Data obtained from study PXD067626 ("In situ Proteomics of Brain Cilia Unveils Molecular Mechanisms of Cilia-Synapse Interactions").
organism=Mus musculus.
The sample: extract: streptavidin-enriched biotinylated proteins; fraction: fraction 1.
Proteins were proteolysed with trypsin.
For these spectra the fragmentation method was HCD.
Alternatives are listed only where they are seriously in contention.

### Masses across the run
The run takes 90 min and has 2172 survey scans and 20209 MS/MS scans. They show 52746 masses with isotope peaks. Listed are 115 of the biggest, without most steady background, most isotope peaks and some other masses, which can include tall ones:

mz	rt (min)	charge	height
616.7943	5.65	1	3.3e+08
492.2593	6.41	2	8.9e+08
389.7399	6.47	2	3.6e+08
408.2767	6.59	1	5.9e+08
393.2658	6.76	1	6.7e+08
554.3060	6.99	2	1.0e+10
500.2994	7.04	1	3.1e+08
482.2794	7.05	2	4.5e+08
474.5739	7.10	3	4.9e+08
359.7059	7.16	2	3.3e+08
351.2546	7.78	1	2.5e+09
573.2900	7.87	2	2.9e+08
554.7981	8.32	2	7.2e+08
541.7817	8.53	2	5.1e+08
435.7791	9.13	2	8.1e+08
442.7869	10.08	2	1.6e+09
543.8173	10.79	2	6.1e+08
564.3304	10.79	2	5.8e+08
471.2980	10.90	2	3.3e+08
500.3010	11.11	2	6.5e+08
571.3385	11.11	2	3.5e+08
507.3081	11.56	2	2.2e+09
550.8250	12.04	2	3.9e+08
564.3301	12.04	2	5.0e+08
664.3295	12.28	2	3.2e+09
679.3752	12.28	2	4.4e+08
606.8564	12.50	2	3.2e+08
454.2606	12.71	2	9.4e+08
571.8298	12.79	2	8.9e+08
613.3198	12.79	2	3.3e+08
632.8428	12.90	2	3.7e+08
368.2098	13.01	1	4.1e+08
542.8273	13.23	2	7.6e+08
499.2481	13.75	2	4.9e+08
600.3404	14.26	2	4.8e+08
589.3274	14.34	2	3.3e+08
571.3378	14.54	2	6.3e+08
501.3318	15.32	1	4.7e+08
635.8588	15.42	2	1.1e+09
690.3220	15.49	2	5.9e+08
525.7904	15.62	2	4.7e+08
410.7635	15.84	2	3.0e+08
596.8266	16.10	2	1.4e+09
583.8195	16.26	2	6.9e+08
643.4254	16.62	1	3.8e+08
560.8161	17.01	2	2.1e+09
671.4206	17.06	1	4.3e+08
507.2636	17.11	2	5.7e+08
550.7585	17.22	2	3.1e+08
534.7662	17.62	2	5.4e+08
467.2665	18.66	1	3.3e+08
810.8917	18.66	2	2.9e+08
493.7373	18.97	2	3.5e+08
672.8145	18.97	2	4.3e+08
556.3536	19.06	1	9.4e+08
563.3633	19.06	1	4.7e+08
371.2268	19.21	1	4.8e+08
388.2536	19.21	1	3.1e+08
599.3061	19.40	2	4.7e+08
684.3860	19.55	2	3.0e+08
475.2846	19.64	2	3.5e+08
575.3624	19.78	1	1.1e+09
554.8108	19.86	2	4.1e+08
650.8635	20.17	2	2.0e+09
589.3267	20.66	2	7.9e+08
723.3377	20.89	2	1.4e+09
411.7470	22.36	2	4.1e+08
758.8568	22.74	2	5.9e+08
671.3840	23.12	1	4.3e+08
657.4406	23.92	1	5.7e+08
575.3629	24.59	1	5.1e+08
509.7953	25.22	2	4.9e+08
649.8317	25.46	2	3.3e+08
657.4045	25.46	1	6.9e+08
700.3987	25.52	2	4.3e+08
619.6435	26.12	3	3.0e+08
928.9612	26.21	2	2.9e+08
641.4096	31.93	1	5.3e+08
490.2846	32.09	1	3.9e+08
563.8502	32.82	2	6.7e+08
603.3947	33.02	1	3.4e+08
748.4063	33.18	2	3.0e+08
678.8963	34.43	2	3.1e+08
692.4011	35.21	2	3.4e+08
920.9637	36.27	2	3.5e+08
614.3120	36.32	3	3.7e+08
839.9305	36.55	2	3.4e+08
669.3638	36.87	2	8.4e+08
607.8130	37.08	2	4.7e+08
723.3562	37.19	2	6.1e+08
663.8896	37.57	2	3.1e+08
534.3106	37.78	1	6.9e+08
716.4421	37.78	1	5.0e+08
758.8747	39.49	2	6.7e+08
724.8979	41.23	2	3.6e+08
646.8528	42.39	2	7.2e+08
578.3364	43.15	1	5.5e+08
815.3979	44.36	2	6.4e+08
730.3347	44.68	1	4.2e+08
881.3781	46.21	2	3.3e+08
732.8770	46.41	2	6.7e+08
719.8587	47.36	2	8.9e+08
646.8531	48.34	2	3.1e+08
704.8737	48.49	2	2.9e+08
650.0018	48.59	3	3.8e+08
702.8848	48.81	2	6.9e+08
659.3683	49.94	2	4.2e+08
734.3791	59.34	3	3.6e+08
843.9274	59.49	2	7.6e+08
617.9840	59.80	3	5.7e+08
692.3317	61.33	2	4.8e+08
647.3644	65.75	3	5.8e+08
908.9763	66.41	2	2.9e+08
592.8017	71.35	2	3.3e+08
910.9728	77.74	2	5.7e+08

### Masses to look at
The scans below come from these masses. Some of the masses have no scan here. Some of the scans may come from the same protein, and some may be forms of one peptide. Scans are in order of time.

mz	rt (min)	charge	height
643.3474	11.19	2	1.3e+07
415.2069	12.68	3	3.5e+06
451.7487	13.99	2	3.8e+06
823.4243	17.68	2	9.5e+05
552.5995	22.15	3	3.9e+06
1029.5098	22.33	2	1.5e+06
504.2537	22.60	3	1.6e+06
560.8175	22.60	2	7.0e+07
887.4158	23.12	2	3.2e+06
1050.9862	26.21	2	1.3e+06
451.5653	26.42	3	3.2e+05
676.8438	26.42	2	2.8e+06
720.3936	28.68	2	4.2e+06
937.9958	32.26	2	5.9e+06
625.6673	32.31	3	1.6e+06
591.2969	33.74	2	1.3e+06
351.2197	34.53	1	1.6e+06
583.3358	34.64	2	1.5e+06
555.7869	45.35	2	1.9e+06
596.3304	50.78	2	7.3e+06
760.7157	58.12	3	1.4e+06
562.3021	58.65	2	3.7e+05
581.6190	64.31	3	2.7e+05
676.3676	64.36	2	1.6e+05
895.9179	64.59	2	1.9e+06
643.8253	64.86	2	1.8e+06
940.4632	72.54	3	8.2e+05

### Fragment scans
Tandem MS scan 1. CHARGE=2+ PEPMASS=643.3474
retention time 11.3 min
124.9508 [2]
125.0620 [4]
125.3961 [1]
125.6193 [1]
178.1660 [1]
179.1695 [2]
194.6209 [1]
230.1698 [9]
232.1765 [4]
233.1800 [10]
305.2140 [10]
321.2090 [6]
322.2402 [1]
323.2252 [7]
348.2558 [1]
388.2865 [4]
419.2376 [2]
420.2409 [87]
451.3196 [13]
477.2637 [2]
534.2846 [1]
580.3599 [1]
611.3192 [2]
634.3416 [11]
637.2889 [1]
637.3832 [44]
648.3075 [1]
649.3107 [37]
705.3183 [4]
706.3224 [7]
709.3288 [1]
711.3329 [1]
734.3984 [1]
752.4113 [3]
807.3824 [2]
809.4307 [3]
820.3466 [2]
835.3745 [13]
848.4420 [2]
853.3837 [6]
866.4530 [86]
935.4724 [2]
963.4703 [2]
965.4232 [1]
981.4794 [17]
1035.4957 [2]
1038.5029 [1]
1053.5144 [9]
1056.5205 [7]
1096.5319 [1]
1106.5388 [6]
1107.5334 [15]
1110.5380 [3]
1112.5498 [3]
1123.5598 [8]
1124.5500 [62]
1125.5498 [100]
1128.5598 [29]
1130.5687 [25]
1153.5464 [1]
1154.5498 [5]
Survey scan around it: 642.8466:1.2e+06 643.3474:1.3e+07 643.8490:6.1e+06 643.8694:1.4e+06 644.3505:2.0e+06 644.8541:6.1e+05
Possible identities:
1. (tmtpro)-N(deam)GGDGEK(tmtpro)	high
Interpreted peaks: intact tag = 305.2140; b1 = 420.2409; y1 = 451.3196; b2 = 477.2637; b3 = 534.2846; y2 = 580.3599; parent-18^2+ = 634.3416; y3 = 637.3832; b4 = 649.3107; y4-18 = 734.3984; y4 = 752.4113; a6 = 807.3824; y5 = 809.4307; b6 = 835.3745; y6-18 = 848.4420; y6 = 866.4530

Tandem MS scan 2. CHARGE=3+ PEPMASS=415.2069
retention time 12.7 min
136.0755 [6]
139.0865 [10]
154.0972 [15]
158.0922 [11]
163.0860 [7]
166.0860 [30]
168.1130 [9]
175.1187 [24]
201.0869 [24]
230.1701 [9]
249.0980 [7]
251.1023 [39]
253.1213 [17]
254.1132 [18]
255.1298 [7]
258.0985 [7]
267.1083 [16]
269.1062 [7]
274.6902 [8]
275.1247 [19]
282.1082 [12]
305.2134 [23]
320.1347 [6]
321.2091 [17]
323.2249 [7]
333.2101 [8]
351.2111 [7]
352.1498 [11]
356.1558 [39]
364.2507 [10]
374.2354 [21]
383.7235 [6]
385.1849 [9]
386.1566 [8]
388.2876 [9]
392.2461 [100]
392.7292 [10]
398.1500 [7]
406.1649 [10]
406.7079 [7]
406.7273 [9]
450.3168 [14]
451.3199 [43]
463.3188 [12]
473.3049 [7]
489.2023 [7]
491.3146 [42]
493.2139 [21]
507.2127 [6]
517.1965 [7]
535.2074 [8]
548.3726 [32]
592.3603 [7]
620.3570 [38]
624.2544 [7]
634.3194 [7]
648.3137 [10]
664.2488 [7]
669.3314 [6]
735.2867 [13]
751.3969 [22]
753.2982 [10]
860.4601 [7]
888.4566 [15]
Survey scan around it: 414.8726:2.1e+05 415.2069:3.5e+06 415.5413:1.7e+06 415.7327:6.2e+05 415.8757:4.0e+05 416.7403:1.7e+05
Possible identities:
1. (tmtpro)-SVEMHHEA	high
Interpreted peaks: y2-18 = 201.0869; intact tag = 305.2134; y3 = 356.1558; a1 = 364.2507; b1 = 392.2461; internal-EMH = 398.1500; internal-MHH = 406.1649; a2 = 463.3188; b2-18 = 473.3049; b2 = 491.3146; y4 = 493.2139; internal-EMHH = 535.2074; a3 = 592.3603; b3 = 620.3570; y5 = 624.2544; y6-18 = 735.2867; b4 = 751.3969; y6 = 753.2982; a5 = 860.4601; b5 = 888.4566

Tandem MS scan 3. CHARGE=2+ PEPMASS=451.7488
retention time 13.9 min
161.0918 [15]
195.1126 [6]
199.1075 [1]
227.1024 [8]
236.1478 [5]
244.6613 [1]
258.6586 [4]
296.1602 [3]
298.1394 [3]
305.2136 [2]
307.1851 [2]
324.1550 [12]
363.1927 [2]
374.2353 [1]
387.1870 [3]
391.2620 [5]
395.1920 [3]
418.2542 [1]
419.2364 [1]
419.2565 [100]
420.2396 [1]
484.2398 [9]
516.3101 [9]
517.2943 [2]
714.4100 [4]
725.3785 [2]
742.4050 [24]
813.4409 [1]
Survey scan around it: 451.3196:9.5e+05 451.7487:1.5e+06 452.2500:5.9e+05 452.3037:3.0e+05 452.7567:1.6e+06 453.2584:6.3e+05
Possible identities: no reliable match

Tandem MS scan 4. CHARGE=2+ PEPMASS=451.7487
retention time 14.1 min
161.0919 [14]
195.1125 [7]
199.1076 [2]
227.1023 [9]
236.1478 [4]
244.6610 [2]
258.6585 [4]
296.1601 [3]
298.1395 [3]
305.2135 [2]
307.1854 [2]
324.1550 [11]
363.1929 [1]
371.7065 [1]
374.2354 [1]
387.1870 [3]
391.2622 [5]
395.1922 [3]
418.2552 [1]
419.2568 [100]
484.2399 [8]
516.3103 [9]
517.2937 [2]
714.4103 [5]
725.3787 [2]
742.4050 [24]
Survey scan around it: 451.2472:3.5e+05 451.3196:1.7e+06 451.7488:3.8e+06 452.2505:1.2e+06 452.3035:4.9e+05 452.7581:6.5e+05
Possible identities: no peptide assigned

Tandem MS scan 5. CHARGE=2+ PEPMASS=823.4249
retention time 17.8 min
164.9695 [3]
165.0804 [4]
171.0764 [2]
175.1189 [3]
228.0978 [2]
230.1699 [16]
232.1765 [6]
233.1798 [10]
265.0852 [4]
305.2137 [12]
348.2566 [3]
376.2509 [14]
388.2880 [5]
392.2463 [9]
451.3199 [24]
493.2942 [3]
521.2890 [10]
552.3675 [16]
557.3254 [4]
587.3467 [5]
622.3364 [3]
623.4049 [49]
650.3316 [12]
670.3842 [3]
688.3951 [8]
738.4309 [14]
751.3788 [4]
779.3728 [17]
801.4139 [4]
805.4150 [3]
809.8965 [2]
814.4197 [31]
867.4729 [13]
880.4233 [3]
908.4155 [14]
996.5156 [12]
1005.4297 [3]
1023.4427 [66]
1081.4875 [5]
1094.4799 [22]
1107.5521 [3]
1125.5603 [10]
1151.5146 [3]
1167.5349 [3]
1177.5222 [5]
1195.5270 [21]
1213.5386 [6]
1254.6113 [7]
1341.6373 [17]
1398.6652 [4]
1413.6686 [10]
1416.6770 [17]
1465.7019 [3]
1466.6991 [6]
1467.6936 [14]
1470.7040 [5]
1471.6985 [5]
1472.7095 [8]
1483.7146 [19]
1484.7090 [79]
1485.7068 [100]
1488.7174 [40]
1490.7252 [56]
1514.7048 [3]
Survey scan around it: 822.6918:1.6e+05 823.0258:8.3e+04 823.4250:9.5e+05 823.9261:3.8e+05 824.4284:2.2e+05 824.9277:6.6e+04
Possible identities:
1. (tmtpro)-SEEEEDATK(tmtpro)	high
Interpreted peaks: intact tag = 305.2137; b1 = 392.2463; y1 = 451.3199; a2 = 493.2942; b2 = 521.2890; y2 = 552.3675; a3 = 622.3364; y3 = 623.4049; b3 = 650.3316; y4 = 738.4309; a4 = 751.3788; b4 = 779.3728; parent-18^2+ = 814.4197; y5 = 867.4729; a5 = 880.4233; b5 = 908.4155; y6 = 996.5156; b6-18 = 1005.4297; b6 = 1023.4427; b7 = 1094.4799; y7-18 = 1107.5521; y7 = 1125.5603; a8 = 1167.5349; b8-18 = 1177.5222; b8 = 1195.5270; y8 = 1254.6113

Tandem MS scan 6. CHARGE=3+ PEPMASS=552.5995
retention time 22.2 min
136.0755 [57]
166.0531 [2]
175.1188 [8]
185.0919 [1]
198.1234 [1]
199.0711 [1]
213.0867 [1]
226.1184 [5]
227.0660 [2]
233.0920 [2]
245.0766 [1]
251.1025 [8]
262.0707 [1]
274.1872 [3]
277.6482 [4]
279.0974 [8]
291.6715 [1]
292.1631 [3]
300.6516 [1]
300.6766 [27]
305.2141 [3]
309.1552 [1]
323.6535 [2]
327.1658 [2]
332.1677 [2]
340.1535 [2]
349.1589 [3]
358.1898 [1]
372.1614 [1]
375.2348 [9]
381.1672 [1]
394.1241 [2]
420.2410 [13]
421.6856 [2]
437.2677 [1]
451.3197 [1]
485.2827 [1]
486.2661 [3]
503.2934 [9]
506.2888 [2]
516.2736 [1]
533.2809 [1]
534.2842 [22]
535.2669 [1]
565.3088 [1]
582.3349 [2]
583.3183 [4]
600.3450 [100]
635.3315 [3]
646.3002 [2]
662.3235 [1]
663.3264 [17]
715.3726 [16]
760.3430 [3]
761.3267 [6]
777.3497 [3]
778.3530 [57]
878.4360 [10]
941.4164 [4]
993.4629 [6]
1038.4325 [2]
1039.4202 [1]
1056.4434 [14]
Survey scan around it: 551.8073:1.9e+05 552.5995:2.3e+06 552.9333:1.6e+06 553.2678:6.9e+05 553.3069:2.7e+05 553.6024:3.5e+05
Possible identities:
1. (tmtpro)-DNEDYDPQTVR	high
Interpreted peaks: immonium Y = 136.0755; y1 = 175.1188; internal-DP-28 = 185.0919; internal-PQ-28 = 198.1234; internal-DP = 213.0867; internal-PQ = 226.1184; internal-ED-18 = 227.0660; internal-ED = 245.0766; internal-DY-28 = 251.1025; y2 = 274.1872; internal-DY = 279.0974; y5-18^2+ = 291.6715; y5-17^2+ = 292.1631; y5^2+ = 300.6766; intact tag = 305.2141; internal-PQT-18 = 309.1552; internal-PQT = 327.1658; y6^2+ = 358.1898; y3 = 375.2348; internal-DYD = 394.1241; b1 = 420.2410; y4-18 = 485.2827; y4-17 = 486.2661; y4 = 503.2934; a2 = 506.2888; b2-18 = 516.2736; b2 = 534.2842; y5-18 = 582.3349; y5-17 = 583.3183; y5 = 600.3450; a3 = 635.3315; b3-17 = 646.3002; b3 = 663.3264; y6 = 715.3726; b4-18 = 760.3430; b4-17 = 761.3267; b4 = 778.3530; y7 = 878.4360; b5 = 941.4164; y8 = 993.4629; b6-18 = 1038.4325; b6-17 = 1039.4202; b6 = 1056.4434

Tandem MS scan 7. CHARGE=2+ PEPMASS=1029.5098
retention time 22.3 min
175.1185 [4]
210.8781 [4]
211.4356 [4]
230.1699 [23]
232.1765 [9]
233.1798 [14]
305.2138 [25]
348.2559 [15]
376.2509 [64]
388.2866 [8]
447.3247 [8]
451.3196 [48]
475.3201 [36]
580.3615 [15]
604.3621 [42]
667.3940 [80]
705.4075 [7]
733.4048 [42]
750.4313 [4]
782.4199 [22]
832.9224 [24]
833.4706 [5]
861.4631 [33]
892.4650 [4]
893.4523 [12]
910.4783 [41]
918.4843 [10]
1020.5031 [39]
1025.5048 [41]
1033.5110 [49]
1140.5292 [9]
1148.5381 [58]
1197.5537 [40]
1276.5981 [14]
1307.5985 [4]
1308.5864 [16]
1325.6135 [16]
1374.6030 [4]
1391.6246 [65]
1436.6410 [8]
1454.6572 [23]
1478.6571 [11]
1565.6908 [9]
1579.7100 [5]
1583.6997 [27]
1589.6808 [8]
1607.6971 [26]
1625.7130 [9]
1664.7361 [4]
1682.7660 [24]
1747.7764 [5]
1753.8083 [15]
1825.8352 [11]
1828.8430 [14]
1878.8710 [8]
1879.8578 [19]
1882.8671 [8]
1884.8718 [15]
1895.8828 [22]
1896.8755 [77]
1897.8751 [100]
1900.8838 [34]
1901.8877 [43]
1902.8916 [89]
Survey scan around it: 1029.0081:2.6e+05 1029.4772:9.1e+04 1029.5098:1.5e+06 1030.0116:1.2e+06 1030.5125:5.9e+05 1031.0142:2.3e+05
Possible identities:
1. (tmtpro)-AVEEQGDDQDSEK(tmtpro)	high
Interpreted peaks: intact tag = 305.2138; a1 = 348.2559; b1 = 376.2509; a2 = 447.3247; y1 = 451.3196; b2 = 475.3201; y2 = 580.3615; b3 = 604.3621; y3 = 667.3940; a4 = 705.4075; b4 = 733.4048; y4 = 782.4199; a5 = 833.4706; b5 = 861.4631; y5-18 = 892.4650; y5-17 = 893.4523; y5 = 910.4783; b6 = 918.4843; parent-18^2+ = 1020.5031; y6 = 1025.5048; b7 = 1033.5110; y7 = 1140.5292; b8 = 1148.5381; y8 = 1197.5537; b9 = 1276.5981; y9-18 = 1307.5985; y9-17 = 1308.5864; y9 = 1325.6135; b10-17 = 1374.6030; b10 = 1391.6246; y10-18 = 1436.6410; y10 = 1454.6572; b11 = 1478.6571; y11-18 = 1565.6908; a12 = 1579.7100; y11 = 1583.6997; b12-18 = 1589.6808; b12 = 1607.6971; y12 = 1682.7660

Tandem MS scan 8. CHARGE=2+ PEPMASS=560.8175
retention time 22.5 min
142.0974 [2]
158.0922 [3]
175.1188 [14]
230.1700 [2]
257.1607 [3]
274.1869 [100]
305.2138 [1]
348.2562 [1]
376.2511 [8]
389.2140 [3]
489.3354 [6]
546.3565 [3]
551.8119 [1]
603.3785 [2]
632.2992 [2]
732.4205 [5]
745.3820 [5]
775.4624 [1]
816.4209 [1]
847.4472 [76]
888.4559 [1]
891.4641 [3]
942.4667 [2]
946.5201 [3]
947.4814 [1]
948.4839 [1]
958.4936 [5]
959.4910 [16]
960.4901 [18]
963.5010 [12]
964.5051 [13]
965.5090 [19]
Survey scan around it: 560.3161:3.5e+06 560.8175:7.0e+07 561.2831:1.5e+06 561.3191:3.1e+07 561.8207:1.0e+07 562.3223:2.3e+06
Possible identities:
1. (tmtpro)-ALGGEDVR	high
Interpreted peaks: y1-17 = 158.0922; y1 = 175.1188; y2-17 = 257.1607; y2 = 274.1869; intact tag = 305.2138; a1 = 348.2562; b1 = 376.2511; y3 = 389.2140; b2 = 489.3354; b3 = 546.3565; parent-18^2+ = 551.8119; b4 = 603.3785; y6 = 632.2992; b5 = 732.4205; y7 = 745.3820; b6 = 847.4472; b7 = 946.5201

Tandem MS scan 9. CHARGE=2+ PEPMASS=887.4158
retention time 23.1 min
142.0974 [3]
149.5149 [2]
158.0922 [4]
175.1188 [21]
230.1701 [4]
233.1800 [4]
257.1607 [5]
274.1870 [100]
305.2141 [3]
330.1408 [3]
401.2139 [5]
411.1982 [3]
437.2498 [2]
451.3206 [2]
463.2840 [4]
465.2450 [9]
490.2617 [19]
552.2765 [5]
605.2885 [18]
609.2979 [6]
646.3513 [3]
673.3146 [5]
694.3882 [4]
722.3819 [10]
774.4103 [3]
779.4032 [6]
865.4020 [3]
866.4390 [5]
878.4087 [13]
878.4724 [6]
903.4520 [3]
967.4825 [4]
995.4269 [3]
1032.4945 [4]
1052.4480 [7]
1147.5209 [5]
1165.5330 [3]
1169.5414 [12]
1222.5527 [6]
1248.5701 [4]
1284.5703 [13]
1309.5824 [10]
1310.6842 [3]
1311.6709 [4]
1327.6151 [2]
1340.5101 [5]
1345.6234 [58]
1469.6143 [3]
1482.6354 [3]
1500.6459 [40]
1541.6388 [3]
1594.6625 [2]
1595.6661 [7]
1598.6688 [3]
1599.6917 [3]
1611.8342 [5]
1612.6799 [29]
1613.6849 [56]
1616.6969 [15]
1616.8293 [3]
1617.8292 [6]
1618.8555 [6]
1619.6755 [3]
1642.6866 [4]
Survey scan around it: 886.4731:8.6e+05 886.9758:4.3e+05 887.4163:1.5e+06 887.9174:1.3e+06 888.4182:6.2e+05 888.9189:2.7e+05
Possible identities:
1. (tmtpro)-C(cam)SGLGSTSDDTDVR	high
Interpreted peaks: y1-17 = 158.0922; y1 = 175.1188; y2-17 = 257.1607; y2 = 274.1870; intact tag = 305.2141; a1 = 437.2498; b1 = 465.2450; y4 = 490.2617; b2 = 552.2765; y5 = 605.2885; b3 = 609.2979; a4 = 694.3882; b4 = 722.3819; b5 = 779.4032; b6 = 866.4390; parent-18^2+ = 878.4087; b7 = 967.4825; y9 = 995.4269; y10 = 1052.4480; y11-18 = 1147.5209; y11 = 1165.5330; b9 = 1169.5414; y12 = 1222.5527; b10 = 1284.5703; y13 = 1309.5824; b12-18 = 1482.6354; b12 = 1500.6459

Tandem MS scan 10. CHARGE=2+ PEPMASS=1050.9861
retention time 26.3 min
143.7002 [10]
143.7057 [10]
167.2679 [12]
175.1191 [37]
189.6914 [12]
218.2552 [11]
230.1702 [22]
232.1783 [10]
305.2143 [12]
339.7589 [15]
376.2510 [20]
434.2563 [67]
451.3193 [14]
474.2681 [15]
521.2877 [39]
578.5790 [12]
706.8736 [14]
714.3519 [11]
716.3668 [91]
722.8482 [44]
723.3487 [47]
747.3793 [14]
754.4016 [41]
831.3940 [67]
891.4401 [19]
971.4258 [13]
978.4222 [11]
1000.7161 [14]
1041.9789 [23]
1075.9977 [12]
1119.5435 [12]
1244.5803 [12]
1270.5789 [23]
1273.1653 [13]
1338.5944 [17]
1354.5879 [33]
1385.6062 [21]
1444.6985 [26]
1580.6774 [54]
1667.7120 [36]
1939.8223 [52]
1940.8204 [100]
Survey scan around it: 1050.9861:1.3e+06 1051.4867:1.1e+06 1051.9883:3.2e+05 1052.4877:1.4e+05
Possible identities:
1. (tmtpro)-ESPEGSYTDDANQEVR	fairly high
Interpreted peaks: y1 = 175.1191; intact tag = 305.2143; b1 = 434.2563; b2 = 521.2877; y6 = 716.3668; b4 = 747.3793; y7 = 831.3940; b6 = 891.4401; parent-18^2+ = 1041.9789; b9 = 1270.5789; y12 = 1354.5879; b10 = 1385.6062; y14 = 1580.6774; y15 = 1667.7120

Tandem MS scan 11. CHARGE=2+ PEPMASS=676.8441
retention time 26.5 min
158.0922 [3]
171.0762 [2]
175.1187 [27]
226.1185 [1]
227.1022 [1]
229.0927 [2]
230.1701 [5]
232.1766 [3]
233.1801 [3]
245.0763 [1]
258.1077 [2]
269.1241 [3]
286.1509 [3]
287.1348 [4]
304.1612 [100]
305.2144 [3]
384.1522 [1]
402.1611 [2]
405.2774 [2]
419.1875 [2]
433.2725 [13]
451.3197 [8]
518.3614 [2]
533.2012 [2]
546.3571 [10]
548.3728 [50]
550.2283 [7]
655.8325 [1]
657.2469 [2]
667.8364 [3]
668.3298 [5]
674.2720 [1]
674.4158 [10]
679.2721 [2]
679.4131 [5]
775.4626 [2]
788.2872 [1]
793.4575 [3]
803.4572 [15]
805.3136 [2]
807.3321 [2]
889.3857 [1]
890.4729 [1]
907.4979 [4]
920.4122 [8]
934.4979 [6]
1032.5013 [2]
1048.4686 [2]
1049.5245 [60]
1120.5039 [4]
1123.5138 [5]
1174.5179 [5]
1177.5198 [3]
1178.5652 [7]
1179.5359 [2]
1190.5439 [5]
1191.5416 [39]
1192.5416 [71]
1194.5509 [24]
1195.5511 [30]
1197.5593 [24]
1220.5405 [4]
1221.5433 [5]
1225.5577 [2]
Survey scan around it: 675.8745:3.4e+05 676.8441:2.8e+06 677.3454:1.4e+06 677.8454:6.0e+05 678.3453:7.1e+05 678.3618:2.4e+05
Possible identities:
1. (tmtpro)-QLQEMDER	high
Interpreted peaks: y1-17 = 158.0922; y1 = 175.1187; internal-DE = 245.0763; internal-QE = 258.1077; y2-18 = 286.1509; y2-17 = 287.1348; y2 = 304.1612; intact tag = 305.2144; y3-17 = 402.1611; a1 = 405.2774; y3 = 419.1875; b1 = 433.2725; a2 = 518.3614; y4-17 = 533.2012; b2 = 546.3571; y4 = 550.2283; parent-18^2+ = 667.8364; parent-17^2+ = 668.3298; b3 = 674.4158; y5 = 679.2721; a4 = 775.4626; b4 = 803.4572; y6 = 807.3321; y7 = 920.4122; b5 = 934.4979; b6-17 = 1032.5013; b6 = 1049.5245; b7 = 1178.5652

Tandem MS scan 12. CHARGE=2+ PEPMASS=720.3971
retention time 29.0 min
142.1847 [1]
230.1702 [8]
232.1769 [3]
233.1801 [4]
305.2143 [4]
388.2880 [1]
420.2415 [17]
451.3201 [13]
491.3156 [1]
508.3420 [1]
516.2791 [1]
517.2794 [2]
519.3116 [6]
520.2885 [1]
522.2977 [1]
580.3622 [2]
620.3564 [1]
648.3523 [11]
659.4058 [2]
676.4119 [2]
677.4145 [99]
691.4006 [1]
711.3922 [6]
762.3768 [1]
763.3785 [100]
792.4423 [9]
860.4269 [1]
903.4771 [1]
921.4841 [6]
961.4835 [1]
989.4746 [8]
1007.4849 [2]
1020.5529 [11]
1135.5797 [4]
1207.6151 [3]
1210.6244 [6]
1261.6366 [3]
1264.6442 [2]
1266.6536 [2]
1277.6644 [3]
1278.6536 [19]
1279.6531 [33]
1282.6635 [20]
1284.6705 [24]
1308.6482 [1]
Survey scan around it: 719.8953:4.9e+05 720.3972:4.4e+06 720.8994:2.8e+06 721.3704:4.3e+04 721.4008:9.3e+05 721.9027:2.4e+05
Possible identities:
1. (tmtpro)-DVEDPEK(tmtpro)	high
Interpreted peaks: intact tag = 305.2143; b1 = 420.2415; y1 = 451.3201; a2 = 491.3156; b2 = 519.3116; y2 = 580.3622; a3 = 620.3564; b3 = 648.3523; y3-18 = 659.4058; y3 = 677.4145; parent-18^2+ = 711.3922; b4 = 763.3785; y4 = 792.4423; b5 = 860.4269; y5-18 = 903.4771; y5 = 921.4841; a6 = 961.4835; b6 = 989.4746; y6 = 1020.5529

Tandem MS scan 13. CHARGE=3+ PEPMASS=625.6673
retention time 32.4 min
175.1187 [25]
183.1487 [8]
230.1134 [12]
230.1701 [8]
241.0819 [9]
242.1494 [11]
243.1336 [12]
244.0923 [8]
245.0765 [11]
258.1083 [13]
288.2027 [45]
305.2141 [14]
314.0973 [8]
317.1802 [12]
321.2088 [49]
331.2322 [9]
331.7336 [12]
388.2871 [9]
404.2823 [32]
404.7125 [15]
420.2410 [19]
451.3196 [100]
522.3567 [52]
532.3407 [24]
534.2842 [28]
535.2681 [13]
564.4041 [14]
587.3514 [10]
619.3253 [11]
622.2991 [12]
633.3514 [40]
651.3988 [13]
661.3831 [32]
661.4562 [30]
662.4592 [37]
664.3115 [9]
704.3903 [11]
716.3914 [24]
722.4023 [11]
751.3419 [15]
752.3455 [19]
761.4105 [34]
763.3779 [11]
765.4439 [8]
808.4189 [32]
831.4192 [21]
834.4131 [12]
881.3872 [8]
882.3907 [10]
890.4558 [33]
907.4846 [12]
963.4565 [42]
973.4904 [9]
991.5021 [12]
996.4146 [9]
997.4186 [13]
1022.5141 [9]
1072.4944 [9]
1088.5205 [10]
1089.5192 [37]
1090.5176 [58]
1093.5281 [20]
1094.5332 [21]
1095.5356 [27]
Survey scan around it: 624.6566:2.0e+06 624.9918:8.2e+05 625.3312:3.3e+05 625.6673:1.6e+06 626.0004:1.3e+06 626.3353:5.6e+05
Possible identities:
1. (tmtpro)-VQEM(ox)VDSNEAK(tmtpro) with an M+1 precursor	high
Interpreted peaks: intact tag = 305.2141; b1 = 404.2823; y1 = 451.3196; y2 = 522.3567; b2 = 532.3407; parent-18^3+ = 619.3253; y3 = 651.3988; b3 = 661.3831; y4 = 765.4439; b4 = 808.4189; b5-17 = 890.4558; b5 = 907.4846; b6 = 1022.5141

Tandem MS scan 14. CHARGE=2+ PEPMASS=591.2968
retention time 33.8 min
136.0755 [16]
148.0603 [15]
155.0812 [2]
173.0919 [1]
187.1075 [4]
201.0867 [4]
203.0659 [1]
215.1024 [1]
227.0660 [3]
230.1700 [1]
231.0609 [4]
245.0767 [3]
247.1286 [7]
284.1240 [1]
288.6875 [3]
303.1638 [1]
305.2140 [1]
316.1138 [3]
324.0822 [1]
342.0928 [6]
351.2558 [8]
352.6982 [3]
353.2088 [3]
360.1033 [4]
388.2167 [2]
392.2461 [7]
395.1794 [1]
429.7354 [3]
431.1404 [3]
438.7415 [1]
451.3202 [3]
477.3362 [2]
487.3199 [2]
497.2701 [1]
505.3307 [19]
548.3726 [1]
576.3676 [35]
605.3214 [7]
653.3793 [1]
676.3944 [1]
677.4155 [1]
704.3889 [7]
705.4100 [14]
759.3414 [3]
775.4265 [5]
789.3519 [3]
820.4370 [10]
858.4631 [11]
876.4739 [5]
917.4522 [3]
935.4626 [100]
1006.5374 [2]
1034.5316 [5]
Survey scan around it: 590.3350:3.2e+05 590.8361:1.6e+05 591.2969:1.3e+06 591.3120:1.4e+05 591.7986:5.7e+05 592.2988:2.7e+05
Possible identities:
1. (tmtpro)-SLAEDDVE	high
Interpreted peaks: y1 = 148.0603; internal-AE-28 = 173.0919; internal-DV-28 = 187.1075; internal-AE = 201.0867; internal-DD-28 = 203.0659; internal-DV = 215.1024; internal-ED-18 = 227.0660; internal-DD = 231.0609; internal-ED = 245.0767; y2 = 247.1286; intact tag = 305.2140; internal-AED = 316.1138; internal-EDD-18 = 342.0928; internal-EDD = 360.1033; b1 = 392.2461; internal-AEDD = 431.1404; a2 = 477.3362; b2-18 = 487.3199; b2 = 505.3307; a3 = 548.3726; b3 = 576.3676; a4 = 677.4155; b4 = 705.4100; b5 = 820.4370; b6-18 = 917.4522; b6 = 935.4626; a7 = 1006.5374; b7 = 1034.5316

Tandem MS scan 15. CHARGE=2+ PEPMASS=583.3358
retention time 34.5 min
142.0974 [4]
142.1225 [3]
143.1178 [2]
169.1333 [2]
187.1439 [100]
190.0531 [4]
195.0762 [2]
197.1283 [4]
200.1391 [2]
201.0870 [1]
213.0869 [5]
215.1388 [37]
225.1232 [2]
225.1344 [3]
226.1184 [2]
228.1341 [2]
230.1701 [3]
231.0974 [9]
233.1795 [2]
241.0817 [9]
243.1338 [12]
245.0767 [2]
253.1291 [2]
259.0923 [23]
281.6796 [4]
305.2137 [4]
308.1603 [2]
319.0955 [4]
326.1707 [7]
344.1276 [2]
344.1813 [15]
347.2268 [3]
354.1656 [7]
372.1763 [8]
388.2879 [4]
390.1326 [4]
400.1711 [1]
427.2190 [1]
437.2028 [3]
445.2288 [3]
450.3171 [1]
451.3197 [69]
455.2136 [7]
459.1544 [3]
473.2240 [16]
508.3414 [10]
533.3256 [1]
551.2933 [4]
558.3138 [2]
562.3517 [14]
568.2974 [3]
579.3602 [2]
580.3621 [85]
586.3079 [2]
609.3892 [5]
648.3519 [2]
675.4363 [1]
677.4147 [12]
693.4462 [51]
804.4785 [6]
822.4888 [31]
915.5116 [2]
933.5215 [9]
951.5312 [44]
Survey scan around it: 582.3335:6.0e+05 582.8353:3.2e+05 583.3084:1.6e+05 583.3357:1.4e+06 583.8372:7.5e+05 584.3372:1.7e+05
Possible identities:
1. TIEELEK(tmtpro)	high
Interpreted peaks: a2 = 187.1439; b2-18 = 197.1283; b2 = 215.1388; internal-IE-18 = 225.1232; internal-EE-28 = 231.0974; internal-EE-18 = 241.0817; internal-IE = 243.1338; internal-EE = 259.0923; intact tag = 305.2137; b3-18 = 326.1707; b3 = 344.1813; internal-IEE-18 = 354.1656; internal-IEE = 372.1763; a4 = 445.2288; y1 = 451.3197; b4-18 = 455.2136; b4 = 473.2240; a5 = 558.3138; y2-18 = 562.3517; b5-18 = 568.2974; y2 = 580.3621; b5 = 586.3079; y3-18 = 675.4363; y3 = 693.4462; y4-18 = 804.4785; y4 = 822.4888; y5-18 = 933.5215; y5 = 951.5312

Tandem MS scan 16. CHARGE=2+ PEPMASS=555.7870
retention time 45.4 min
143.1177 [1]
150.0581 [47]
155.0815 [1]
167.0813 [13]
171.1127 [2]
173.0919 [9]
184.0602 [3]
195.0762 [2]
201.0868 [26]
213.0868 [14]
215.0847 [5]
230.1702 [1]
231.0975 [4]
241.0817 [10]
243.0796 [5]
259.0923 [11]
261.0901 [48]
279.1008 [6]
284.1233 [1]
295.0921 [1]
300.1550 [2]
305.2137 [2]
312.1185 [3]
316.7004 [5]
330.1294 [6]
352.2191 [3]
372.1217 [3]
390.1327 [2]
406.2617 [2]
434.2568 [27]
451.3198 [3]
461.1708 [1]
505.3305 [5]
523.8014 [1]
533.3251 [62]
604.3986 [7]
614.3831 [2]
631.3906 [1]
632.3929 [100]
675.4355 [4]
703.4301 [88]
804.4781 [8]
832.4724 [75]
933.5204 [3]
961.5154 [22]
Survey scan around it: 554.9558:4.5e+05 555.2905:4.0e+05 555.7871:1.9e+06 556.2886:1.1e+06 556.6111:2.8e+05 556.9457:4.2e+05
Possible identities:
1. (tmtpro)-EVVAEEM	high
Interpreted peaks: internal-VA-28 = 143.1177; y1 = 150.0581; internal-VA = 171.1127; internal-AE-28 = 173.0919; internal-AE = 201.0868; internal-EE-28 = 231.0975; internal-EE-18 = 241.0817; internal-EE = 259.0923; y2-18 = 261.0901; y2 = 279.1008; internal-VAE = 300.1550; intact tag = 305.2137; internal-AEE-18 = 312.1185; internal-AEE = 330.1294; y3-18 = 390.1327; a1 = 406.2617; b1 = 434.2568; y4-18 = 461.1708; a2 = 505.3305; b2 = 533.3251; a3 = 604.3986; b3-18 = 614.3831; b3 = 632.3929; a4 = 675.4355; b4 = 703.4301; a5 = 804.4781; b5 = 832.4724; a6 = 933.5204; b6 = 961.5154

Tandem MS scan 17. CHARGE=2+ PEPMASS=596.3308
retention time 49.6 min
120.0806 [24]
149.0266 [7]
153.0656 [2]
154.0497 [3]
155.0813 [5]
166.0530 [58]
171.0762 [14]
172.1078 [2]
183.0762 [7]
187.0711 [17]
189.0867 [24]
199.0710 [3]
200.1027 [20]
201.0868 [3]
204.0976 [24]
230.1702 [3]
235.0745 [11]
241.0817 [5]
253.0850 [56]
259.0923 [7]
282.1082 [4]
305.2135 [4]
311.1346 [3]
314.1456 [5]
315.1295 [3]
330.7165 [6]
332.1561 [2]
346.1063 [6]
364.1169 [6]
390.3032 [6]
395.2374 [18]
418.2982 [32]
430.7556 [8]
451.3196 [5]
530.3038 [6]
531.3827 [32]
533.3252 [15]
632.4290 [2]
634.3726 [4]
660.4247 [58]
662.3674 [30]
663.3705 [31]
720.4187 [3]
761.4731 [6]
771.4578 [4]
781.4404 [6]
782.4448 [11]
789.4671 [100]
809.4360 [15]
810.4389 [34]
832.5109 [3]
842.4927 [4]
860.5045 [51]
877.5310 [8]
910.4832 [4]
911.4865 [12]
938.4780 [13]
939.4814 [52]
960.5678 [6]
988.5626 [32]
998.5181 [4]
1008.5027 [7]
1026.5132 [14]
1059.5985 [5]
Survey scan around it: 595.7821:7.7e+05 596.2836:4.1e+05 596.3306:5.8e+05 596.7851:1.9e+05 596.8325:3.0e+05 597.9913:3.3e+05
Possible identities:
1. (tmtpro)-LLEEAQAN	high
Interpreted peaks: y2-17 = 187.0711; y2 = 204.0976; intact tag = 305.2135; y3-18 = 314.1456; y3-17 = 315.1295; y3 = 332.1561; a1 = 390.3032; b1 = 418.2982; b2 = 531.3827; a3 = 632.4290; b3 = 660.4247; a4 = 761.4731; b4-18 = 771.4578; b4 = 789.4671; a5 = 832.5109; b5-18 = 842.4927; b5 = 860.5045; a6 = 960.5678; b6 = 988.5626; b7 = 1059.5985

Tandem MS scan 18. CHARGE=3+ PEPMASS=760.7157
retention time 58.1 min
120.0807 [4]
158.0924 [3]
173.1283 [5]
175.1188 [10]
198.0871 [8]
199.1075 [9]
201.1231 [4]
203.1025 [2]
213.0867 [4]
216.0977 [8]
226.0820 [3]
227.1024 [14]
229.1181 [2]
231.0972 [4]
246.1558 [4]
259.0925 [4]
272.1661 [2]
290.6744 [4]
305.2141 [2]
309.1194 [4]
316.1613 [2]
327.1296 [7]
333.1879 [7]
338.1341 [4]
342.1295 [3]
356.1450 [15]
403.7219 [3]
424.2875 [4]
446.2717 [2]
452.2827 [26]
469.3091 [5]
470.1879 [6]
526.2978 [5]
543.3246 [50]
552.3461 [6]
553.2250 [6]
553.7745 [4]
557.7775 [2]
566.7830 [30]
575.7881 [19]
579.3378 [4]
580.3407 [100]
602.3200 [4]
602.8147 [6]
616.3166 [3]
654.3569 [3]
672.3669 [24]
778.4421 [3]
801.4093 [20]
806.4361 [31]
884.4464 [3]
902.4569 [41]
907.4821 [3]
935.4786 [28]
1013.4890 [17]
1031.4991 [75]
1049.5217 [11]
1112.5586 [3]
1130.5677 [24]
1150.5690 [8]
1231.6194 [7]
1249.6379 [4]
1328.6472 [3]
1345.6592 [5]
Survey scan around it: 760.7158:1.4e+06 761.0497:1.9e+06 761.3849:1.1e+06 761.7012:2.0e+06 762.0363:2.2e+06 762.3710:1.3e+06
Possible identities:
1. (tmtpro)-FQPEENTVETEEPLSAR	high
Interpreted peaks: immonium F = 120.0807; y1-17 = 158.0924; internal-TV-28 = 173.1283; y1 = 175.1188; internal-NT-18 = 198.0871; internal-PE-28 = 199.1075; internal-TV = 201.1231; internal-ET-28 = 203.1025; internal-ET-18 = 213.0867; internal-NT = 216.0977; internal-PE = 227.1024; internal-VE = 229.1181; internal-ET = 231.0972; y2 = 246.1558; internal-EE = 259.0925; y5^2+ = 272.1661; intact tag = 305.2141; y3-17 = 316.1613; y3 = 333.1879; internal-PEE-18 = 338.1341; internal-PEE = 356.1450; a1 = 424.2875; y4 = 446.2717; b1 = 452.2827; internal-PEEN = 470.1879; y5-17 = 526.2978; y5 = 543.3246; a2 = 552.3461; b2 = 580.3407; y11^2+ = 616.3166; y6-18 = 654.3569; y6 = 672.3669; a4 = 778.4421; y7 = 801.4093; b4 = 806.4361; y8-18 = 884.4464; y8 = 902.4569; a5 = 907.4821; b5 = 935.4786; y9-18 = 1013.4890; y9 = 1031.4991; b6 = 1049.5217; y10-18 = 1112.5586; y10 = 1130.5677; b7 = 1150.5690; y11 = 1231.6194; b8 = 1249.6379; y12 = 1345.6592

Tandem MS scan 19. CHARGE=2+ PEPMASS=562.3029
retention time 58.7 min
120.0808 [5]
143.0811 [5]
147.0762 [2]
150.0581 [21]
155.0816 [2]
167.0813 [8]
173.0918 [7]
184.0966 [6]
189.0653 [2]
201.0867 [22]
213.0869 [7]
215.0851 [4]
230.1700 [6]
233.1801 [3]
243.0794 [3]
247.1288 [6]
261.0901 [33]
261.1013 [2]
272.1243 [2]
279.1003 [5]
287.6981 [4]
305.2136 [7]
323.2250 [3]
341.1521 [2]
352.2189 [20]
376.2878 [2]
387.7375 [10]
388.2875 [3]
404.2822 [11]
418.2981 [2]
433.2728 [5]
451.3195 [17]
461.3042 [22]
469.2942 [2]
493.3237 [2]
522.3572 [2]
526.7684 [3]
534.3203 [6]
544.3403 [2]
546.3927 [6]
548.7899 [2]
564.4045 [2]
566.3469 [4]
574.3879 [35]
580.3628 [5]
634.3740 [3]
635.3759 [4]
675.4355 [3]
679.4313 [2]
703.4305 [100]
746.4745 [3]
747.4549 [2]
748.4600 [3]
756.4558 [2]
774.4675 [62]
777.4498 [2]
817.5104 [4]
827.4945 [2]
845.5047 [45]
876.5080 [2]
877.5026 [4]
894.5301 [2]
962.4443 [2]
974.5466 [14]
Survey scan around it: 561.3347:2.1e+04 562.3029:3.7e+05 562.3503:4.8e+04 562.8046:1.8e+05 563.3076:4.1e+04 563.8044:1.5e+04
Possible identities:
1. (tmtpro)-VGIEAAEM	high
Interpreted peaks: internal-AA = 143.0811; y1 = 150.0581; internal-EA-28 = 173.0918; internal-EA = 201.0867; y2-18 = 261.0901; internal-EAA = 272.1243; y2 = 279.1003; intact tag = 305.2136; a1 = 376.2878; b1 = 404.2822; b2 = 461.3042; a3 = 546.3927; b3 = 574.3879; a4 = 675.4355; b4 = 703.4305; a5 = 746.4745; b5-18 = 756.4558; b5 = 774.4675; a6 = 817.5104; b6-18 = 827.4945; b6 = 845.5047; b7 = 974.5466

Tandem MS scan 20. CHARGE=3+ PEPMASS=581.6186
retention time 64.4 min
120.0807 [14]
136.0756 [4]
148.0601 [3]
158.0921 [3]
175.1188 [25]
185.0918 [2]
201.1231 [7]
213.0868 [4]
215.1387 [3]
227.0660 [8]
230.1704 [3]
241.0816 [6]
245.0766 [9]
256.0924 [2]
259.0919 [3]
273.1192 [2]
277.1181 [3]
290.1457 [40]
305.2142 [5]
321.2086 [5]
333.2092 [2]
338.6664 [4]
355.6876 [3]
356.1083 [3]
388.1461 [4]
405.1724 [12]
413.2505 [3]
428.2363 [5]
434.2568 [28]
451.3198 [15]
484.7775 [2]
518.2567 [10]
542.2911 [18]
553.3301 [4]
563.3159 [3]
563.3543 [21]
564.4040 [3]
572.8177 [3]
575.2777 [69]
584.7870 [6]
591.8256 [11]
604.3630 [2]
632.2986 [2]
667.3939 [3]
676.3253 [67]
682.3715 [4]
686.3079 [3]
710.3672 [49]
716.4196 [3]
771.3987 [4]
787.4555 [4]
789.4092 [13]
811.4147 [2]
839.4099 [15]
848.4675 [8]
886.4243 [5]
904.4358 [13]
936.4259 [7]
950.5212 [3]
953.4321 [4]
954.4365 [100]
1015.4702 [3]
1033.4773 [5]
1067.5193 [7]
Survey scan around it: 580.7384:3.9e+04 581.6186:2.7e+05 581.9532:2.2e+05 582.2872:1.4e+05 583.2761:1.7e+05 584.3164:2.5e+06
Possible identities:
1. (tmtpro)-EFEEDLTGIDDR	high
Interpreted peaks: immonium F = 120.0807; y1-17 = 158.0921; y1 = 175.1188; internal-LT = 215.1387; internal-ED-18 = 227.0660; internal-EE-18 = 241.0816; internal-ED = 245.0766; internal-EE = 259.0919; y2-17 = 273.1192; internal-FE = 277.1181; y2 = 290.1457; intact tag = 305.2142; y6^2+ = 338.6664; y3-17 = 388.1461; y3 = 405.1724; b1 = 434.2568; y4 = 518.2567; a2 = 553.3301; b2-18 = 563.3159; y5 = 575.2777; y6 = 676.3253; a3 = 682.3715; b3 = 710.3672; y7-18 = 771.3987; y7 = 789.4092; a4 = 811.4147; b4 = 839.4099; y8-18 = 886.4243; y8 = 904.4358; b5-18 = 936.4259; b5 = 954.4365; y9-18 = 1015.4702; y9 = 1033.4773; b6 = 1067.5193

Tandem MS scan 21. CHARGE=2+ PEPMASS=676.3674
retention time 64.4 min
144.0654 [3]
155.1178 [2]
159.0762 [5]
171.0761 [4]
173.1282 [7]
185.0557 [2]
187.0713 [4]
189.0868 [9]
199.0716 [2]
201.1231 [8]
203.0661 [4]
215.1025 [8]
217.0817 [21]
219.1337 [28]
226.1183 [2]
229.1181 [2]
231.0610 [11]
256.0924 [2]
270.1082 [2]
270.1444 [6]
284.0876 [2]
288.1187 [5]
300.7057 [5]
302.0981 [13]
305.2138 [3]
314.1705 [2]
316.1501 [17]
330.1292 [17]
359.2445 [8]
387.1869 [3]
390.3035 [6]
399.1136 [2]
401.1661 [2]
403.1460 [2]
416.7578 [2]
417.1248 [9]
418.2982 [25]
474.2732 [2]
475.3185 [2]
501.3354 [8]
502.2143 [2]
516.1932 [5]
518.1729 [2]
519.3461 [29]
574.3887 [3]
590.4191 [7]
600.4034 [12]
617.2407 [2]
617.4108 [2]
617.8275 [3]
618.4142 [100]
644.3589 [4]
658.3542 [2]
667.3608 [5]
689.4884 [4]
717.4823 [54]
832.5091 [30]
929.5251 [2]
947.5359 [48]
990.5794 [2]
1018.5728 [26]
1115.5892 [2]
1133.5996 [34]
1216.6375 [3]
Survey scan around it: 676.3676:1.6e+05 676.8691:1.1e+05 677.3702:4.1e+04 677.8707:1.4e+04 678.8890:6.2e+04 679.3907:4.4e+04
Possible identities:
1. (tmtpro)-ITVVDDADTV	high
Interpreted peaks: internal-DA-28 = 159.0762; internal-DA = 187.0713; internal-DT-28 = 189.0868; internal-DT-18 = 199.0716; y2-18 = 201.1231; internal-DD-28 = 203.0661; internal-VD = 215.1025; internal-DT = 217.0817; y2 = 219.1337; internal-DD = 231.0610; internal-ADT-18 = 270.1082; internal-ADT = 288.1187; internal-DDA = 302.0981; intact tag = 305.2138; internal-VVD = 314.1705; y3-18 = 316.1501; internal-VDD = 330.1292; y4-18 = 387.1869; a1 = 390.3035; internal-VDDA = 401.1661; internal-DADT = 403.1460; internal-DDAD = 417.1248; b1 = 418.2982; b2-18 = 501.3354; y5-18 = 502.2143; b2 = 519.3461; a3 = 590.4191; b3-18 = 600.4034; y6-18 = 617.2407; b3 = 618.4142; parent-18^2+ = 667.3608; a4 = 689.4884; b4 = 717.4823; b5 = 832.5091; b6-18 = 929.5251; b6 = 947.5359; a7 = 990.5794; b7 = 1018.5728; b8-18 = 1115.5892; b8 = 1133.5996; b9-18 = 1216.6375

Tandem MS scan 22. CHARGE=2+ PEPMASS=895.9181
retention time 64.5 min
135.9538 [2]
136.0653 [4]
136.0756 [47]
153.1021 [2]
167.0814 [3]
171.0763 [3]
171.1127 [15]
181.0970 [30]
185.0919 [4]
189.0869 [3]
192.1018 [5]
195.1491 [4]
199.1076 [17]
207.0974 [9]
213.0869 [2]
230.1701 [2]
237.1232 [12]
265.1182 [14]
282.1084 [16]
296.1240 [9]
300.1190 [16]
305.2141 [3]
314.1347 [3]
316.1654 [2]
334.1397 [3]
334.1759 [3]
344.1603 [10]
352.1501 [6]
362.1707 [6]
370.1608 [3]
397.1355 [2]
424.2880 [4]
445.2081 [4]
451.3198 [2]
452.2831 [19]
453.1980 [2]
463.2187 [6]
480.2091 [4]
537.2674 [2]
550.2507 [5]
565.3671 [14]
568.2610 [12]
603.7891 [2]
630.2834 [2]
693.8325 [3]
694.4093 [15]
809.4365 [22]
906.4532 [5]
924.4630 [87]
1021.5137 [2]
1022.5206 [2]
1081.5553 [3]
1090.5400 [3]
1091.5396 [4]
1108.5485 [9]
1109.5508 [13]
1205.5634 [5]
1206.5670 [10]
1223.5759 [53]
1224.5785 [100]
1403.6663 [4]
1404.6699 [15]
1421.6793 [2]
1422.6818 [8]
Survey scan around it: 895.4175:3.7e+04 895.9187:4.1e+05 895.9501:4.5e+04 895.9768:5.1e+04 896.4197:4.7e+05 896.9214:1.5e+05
Possible identities:
1. (tmtpro)-FLEDDPSDPTYTS	high
Interpreted peaks: immonium Y = 136.0756; internal-PS-18 = 167.0814; internal-PT-28 = 171.1127; internal-PT-18 = 181.0970; internal-PS = 185.0919; y2-18 = 189.0869; internal-PT = 199.1076; y2 = 207.0974; internal-DP = 213.0869; internal-TY-28 = 237.1232; internal-TY = 265.1182; internal-DPS-18 = 282.1084; internal-DPT-18 = 296.1240; internal-DPS = 300.1190; intact tag = 305.2141; internal-DPT = 314.1347; internal-PTY-18 = 344.1603; y3-18 = 352.1501; internal-PTY = 362.1707; y3 = 370.1608; a1 = 424.2880; b1 = 452.2831; y4-18 = 453.1980; internal-PTYT = 463.2187; y5-18 = 550.2507; b2 = 565.3671; y5 = 568.2610; b3 = 694.4093; b4 = 809.4365; b5-18 = 906.4532; b5 = 924.4630; b6 = 1021.5137; b6 iso1 = 1022.5206; b7-18 = 1090.5400; b7 = 1108.5485; b8-18 = 1205.5634; b8 = 1223.5759; b10-18 = 1403.6663; b10 = 1421.6793

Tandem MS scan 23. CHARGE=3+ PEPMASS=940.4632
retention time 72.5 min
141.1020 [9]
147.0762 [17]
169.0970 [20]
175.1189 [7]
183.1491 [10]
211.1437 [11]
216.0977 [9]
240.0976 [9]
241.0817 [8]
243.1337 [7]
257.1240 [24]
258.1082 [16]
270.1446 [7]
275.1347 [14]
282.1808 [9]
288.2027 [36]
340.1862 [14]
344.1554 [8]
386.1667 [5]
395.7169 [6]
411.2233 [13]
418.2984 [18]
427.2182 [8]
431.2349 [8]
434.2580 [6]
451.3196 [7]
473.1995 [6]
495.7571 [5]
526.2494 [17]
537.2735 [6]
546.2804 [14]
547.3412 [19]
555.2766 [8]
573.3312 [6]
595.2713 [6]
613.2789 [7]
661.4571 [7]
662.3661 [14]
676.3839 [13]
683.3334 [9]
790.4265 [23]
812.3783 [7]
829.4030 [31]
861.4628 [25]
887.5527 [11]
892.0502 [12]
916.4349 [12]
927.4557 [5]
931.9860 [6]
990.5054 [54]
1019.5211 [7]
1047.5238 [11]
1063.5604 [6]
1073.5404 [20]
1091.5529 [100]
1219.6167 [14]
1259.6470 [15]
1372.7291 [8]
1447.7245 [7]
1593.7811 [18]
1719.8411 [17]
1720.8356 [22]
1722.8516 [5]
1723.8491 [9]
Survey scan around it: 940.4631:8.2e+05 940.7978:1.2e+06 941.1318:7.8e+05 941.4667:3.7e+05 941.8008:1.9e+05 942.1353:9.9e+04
Possible identities:
1. (tmtpro)-IEENAETPALEDSLSSPLESQQQ	high
Interpreted peaks: internal-PA-28 = 141.1020; y1 = 147.0762; internal-PA = 169.0970; internal-PL-28 = 183.1491; internal-PL = 211.1437; internal-SQ = 216.0977; internal-LE = 243.1337; y2-18 = 257.1240; y2-17 = 258.1082; internal-TPA = 270.1446; y2 = 275.1347; internal-PAL = 282.1808; internal-PLE = 340.1862; internal-SQQ = 344.1554; y3-17 = 386.1667; internal-PALE = 411.2233; b1 = 418.2984; internal-SPLE = 427.2182; y4-17 = 473.1995; internal-PALED = 526.2494; b2 = 547.3412; internal-PLESQ = 555.2766; internal-PALEDS = 613.2789; b3 = 676.3839; internal-PLESQQ = 683.3334; b4 = 790.4265; y7-17 = 812.3783; y7 = 829.4030; b5 = 861.4628; y8 = 916.4349; b6 = 990.5054; a7 = 1063.5604; b7-18 = 1073.5404; b7 = 1091.5529; b9 = 1259.6470; b10 = 1372.7291

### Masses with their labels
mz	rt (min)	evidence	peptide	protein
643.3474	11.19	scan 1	(tmtpro)-N(deam)GGDGEK(tmtpro)	Usp9x
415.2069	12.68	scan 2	(tmtpro)-SVEMHHEA	Eef1a1 (or a close relative)
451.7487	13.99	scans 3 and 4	no label	-
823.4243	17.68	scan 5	(tmtpro)-SEEEEDATK(tmtpro)	RtcA
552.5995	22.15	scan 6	(tmtpro)-DNEDYDPQTVR	Usp9x
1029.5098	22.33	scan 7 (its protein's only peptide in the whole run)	(tmtpro)-AVEEQGDDQDSEK(tmtpro)	Hnrnpul2 (rests on one peptide)
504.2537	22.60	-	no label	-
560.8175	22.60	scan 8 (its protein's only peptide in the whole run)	(tmtpro)-ALGGEDVR	AHSG of Bos taurus, a contaminant (rests on one peptide)
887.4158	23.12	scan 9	(tmtpro)-C(cam)SGLGSTSDDTDVR	Gapvd1
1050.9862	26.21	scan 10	(tmtpro)-ESPEGSYTDDANQEVR	Fnbp1l
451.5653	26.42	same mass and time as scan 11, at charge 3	(tmtpro)-QLQEMDER	Fnbp1l
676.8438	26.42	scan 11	(tmtpro)-QLQEMDER	Fnbp1l
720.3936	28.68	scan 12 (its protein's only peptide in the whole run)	(tmtpro)-DVEDPEK(tmtpro)	Etfrf1 (rests on one peptide)
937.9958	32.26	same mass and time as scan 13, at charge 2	(tmtpro)-VQEM(ox)VDSNEAK(tmtpro) with an M+1 precursor	Gapvd1
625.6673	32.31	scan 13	(tmtpro)-VQEM(ox)VDSNEAK(tmtpro) with an M+1 precursor	Gapvd1
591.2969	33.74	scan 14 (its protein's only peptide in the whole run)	(tmtpro)-SLAEDDVE	Tomm20 (rests on one peptide)
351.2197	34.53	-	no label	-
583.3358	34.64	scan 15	TIEELEK(tmtpro)	Gpd1l (or a close relative)
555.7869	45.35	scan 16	(tmtpro)-EVVAEEM	Fnbp1l
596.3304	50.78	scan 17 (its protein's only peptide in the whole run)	(tmtpro)-LLEEAQAN	Skt (rests on one peptide)
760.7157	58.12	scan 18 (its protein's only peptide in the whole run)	(tmtpro)-FQPEENTVETEEPLSAR	Gramd4 (rests on one peptide)
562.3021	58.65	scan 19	(tmtpro)-VGIEAAEM	RtcA
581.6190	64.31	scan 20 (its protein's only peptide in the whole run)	(tmtpro)-EFEEDLTGIDDR	Rbp1 (rests on one peptide)
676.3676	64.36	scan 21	(tmtpro)-ITVVDDADTV	Gpd1l
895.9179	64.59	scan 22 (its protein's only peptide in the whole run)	(tmtpro)-FLEDDPSDPTYTS	Ephb3 (rests on one peptide)
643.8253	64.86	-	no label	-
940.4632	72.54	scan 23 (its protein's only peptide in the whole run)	(tmtpro)-IEENAETPALEDSLSSPLESQQQ	Rgs7bp (rests on one peptide)

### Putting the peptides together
- Scans 1 and 6: 2 peptides of Ubiquitin carboxyl-terminal hydrolase 9X (Usp9x, P70398). These scans cover residues 633-643 and 1888-1894 of its 2559 residues.
- Scans 5 and 19: 2 peptides of RNA 3'-terminal phosphate cyclase (RtcA, Q9D7H3). These scans cover residues 273-280 and 341-349 of its 366 residues.
- Scans 9 and 13: 2 peptides of GTPase-activating protein and VPS9 domain-containing protein 1 (Gapvd1, Q6PAR5). These scans cover residues 247-257 and 741-754 of its 1458 residues.
- Scans 10, 11 and 16: 3 peptides of Formin-binding protein 1-like (Fnbp1l, Q8K012). These scans cover residues 87-93, 214-221 and 500-515 of its 605 residues.
- Scans 15 and 21: 2 peptides of Glycerol-3-phosphate dehydrogenase 1-like protein (Gpd1l, Q3ULJ0). These scans cover residues 190-199 and 285-291 of its 351 residues. 1 of the peptides could also come from a close relative.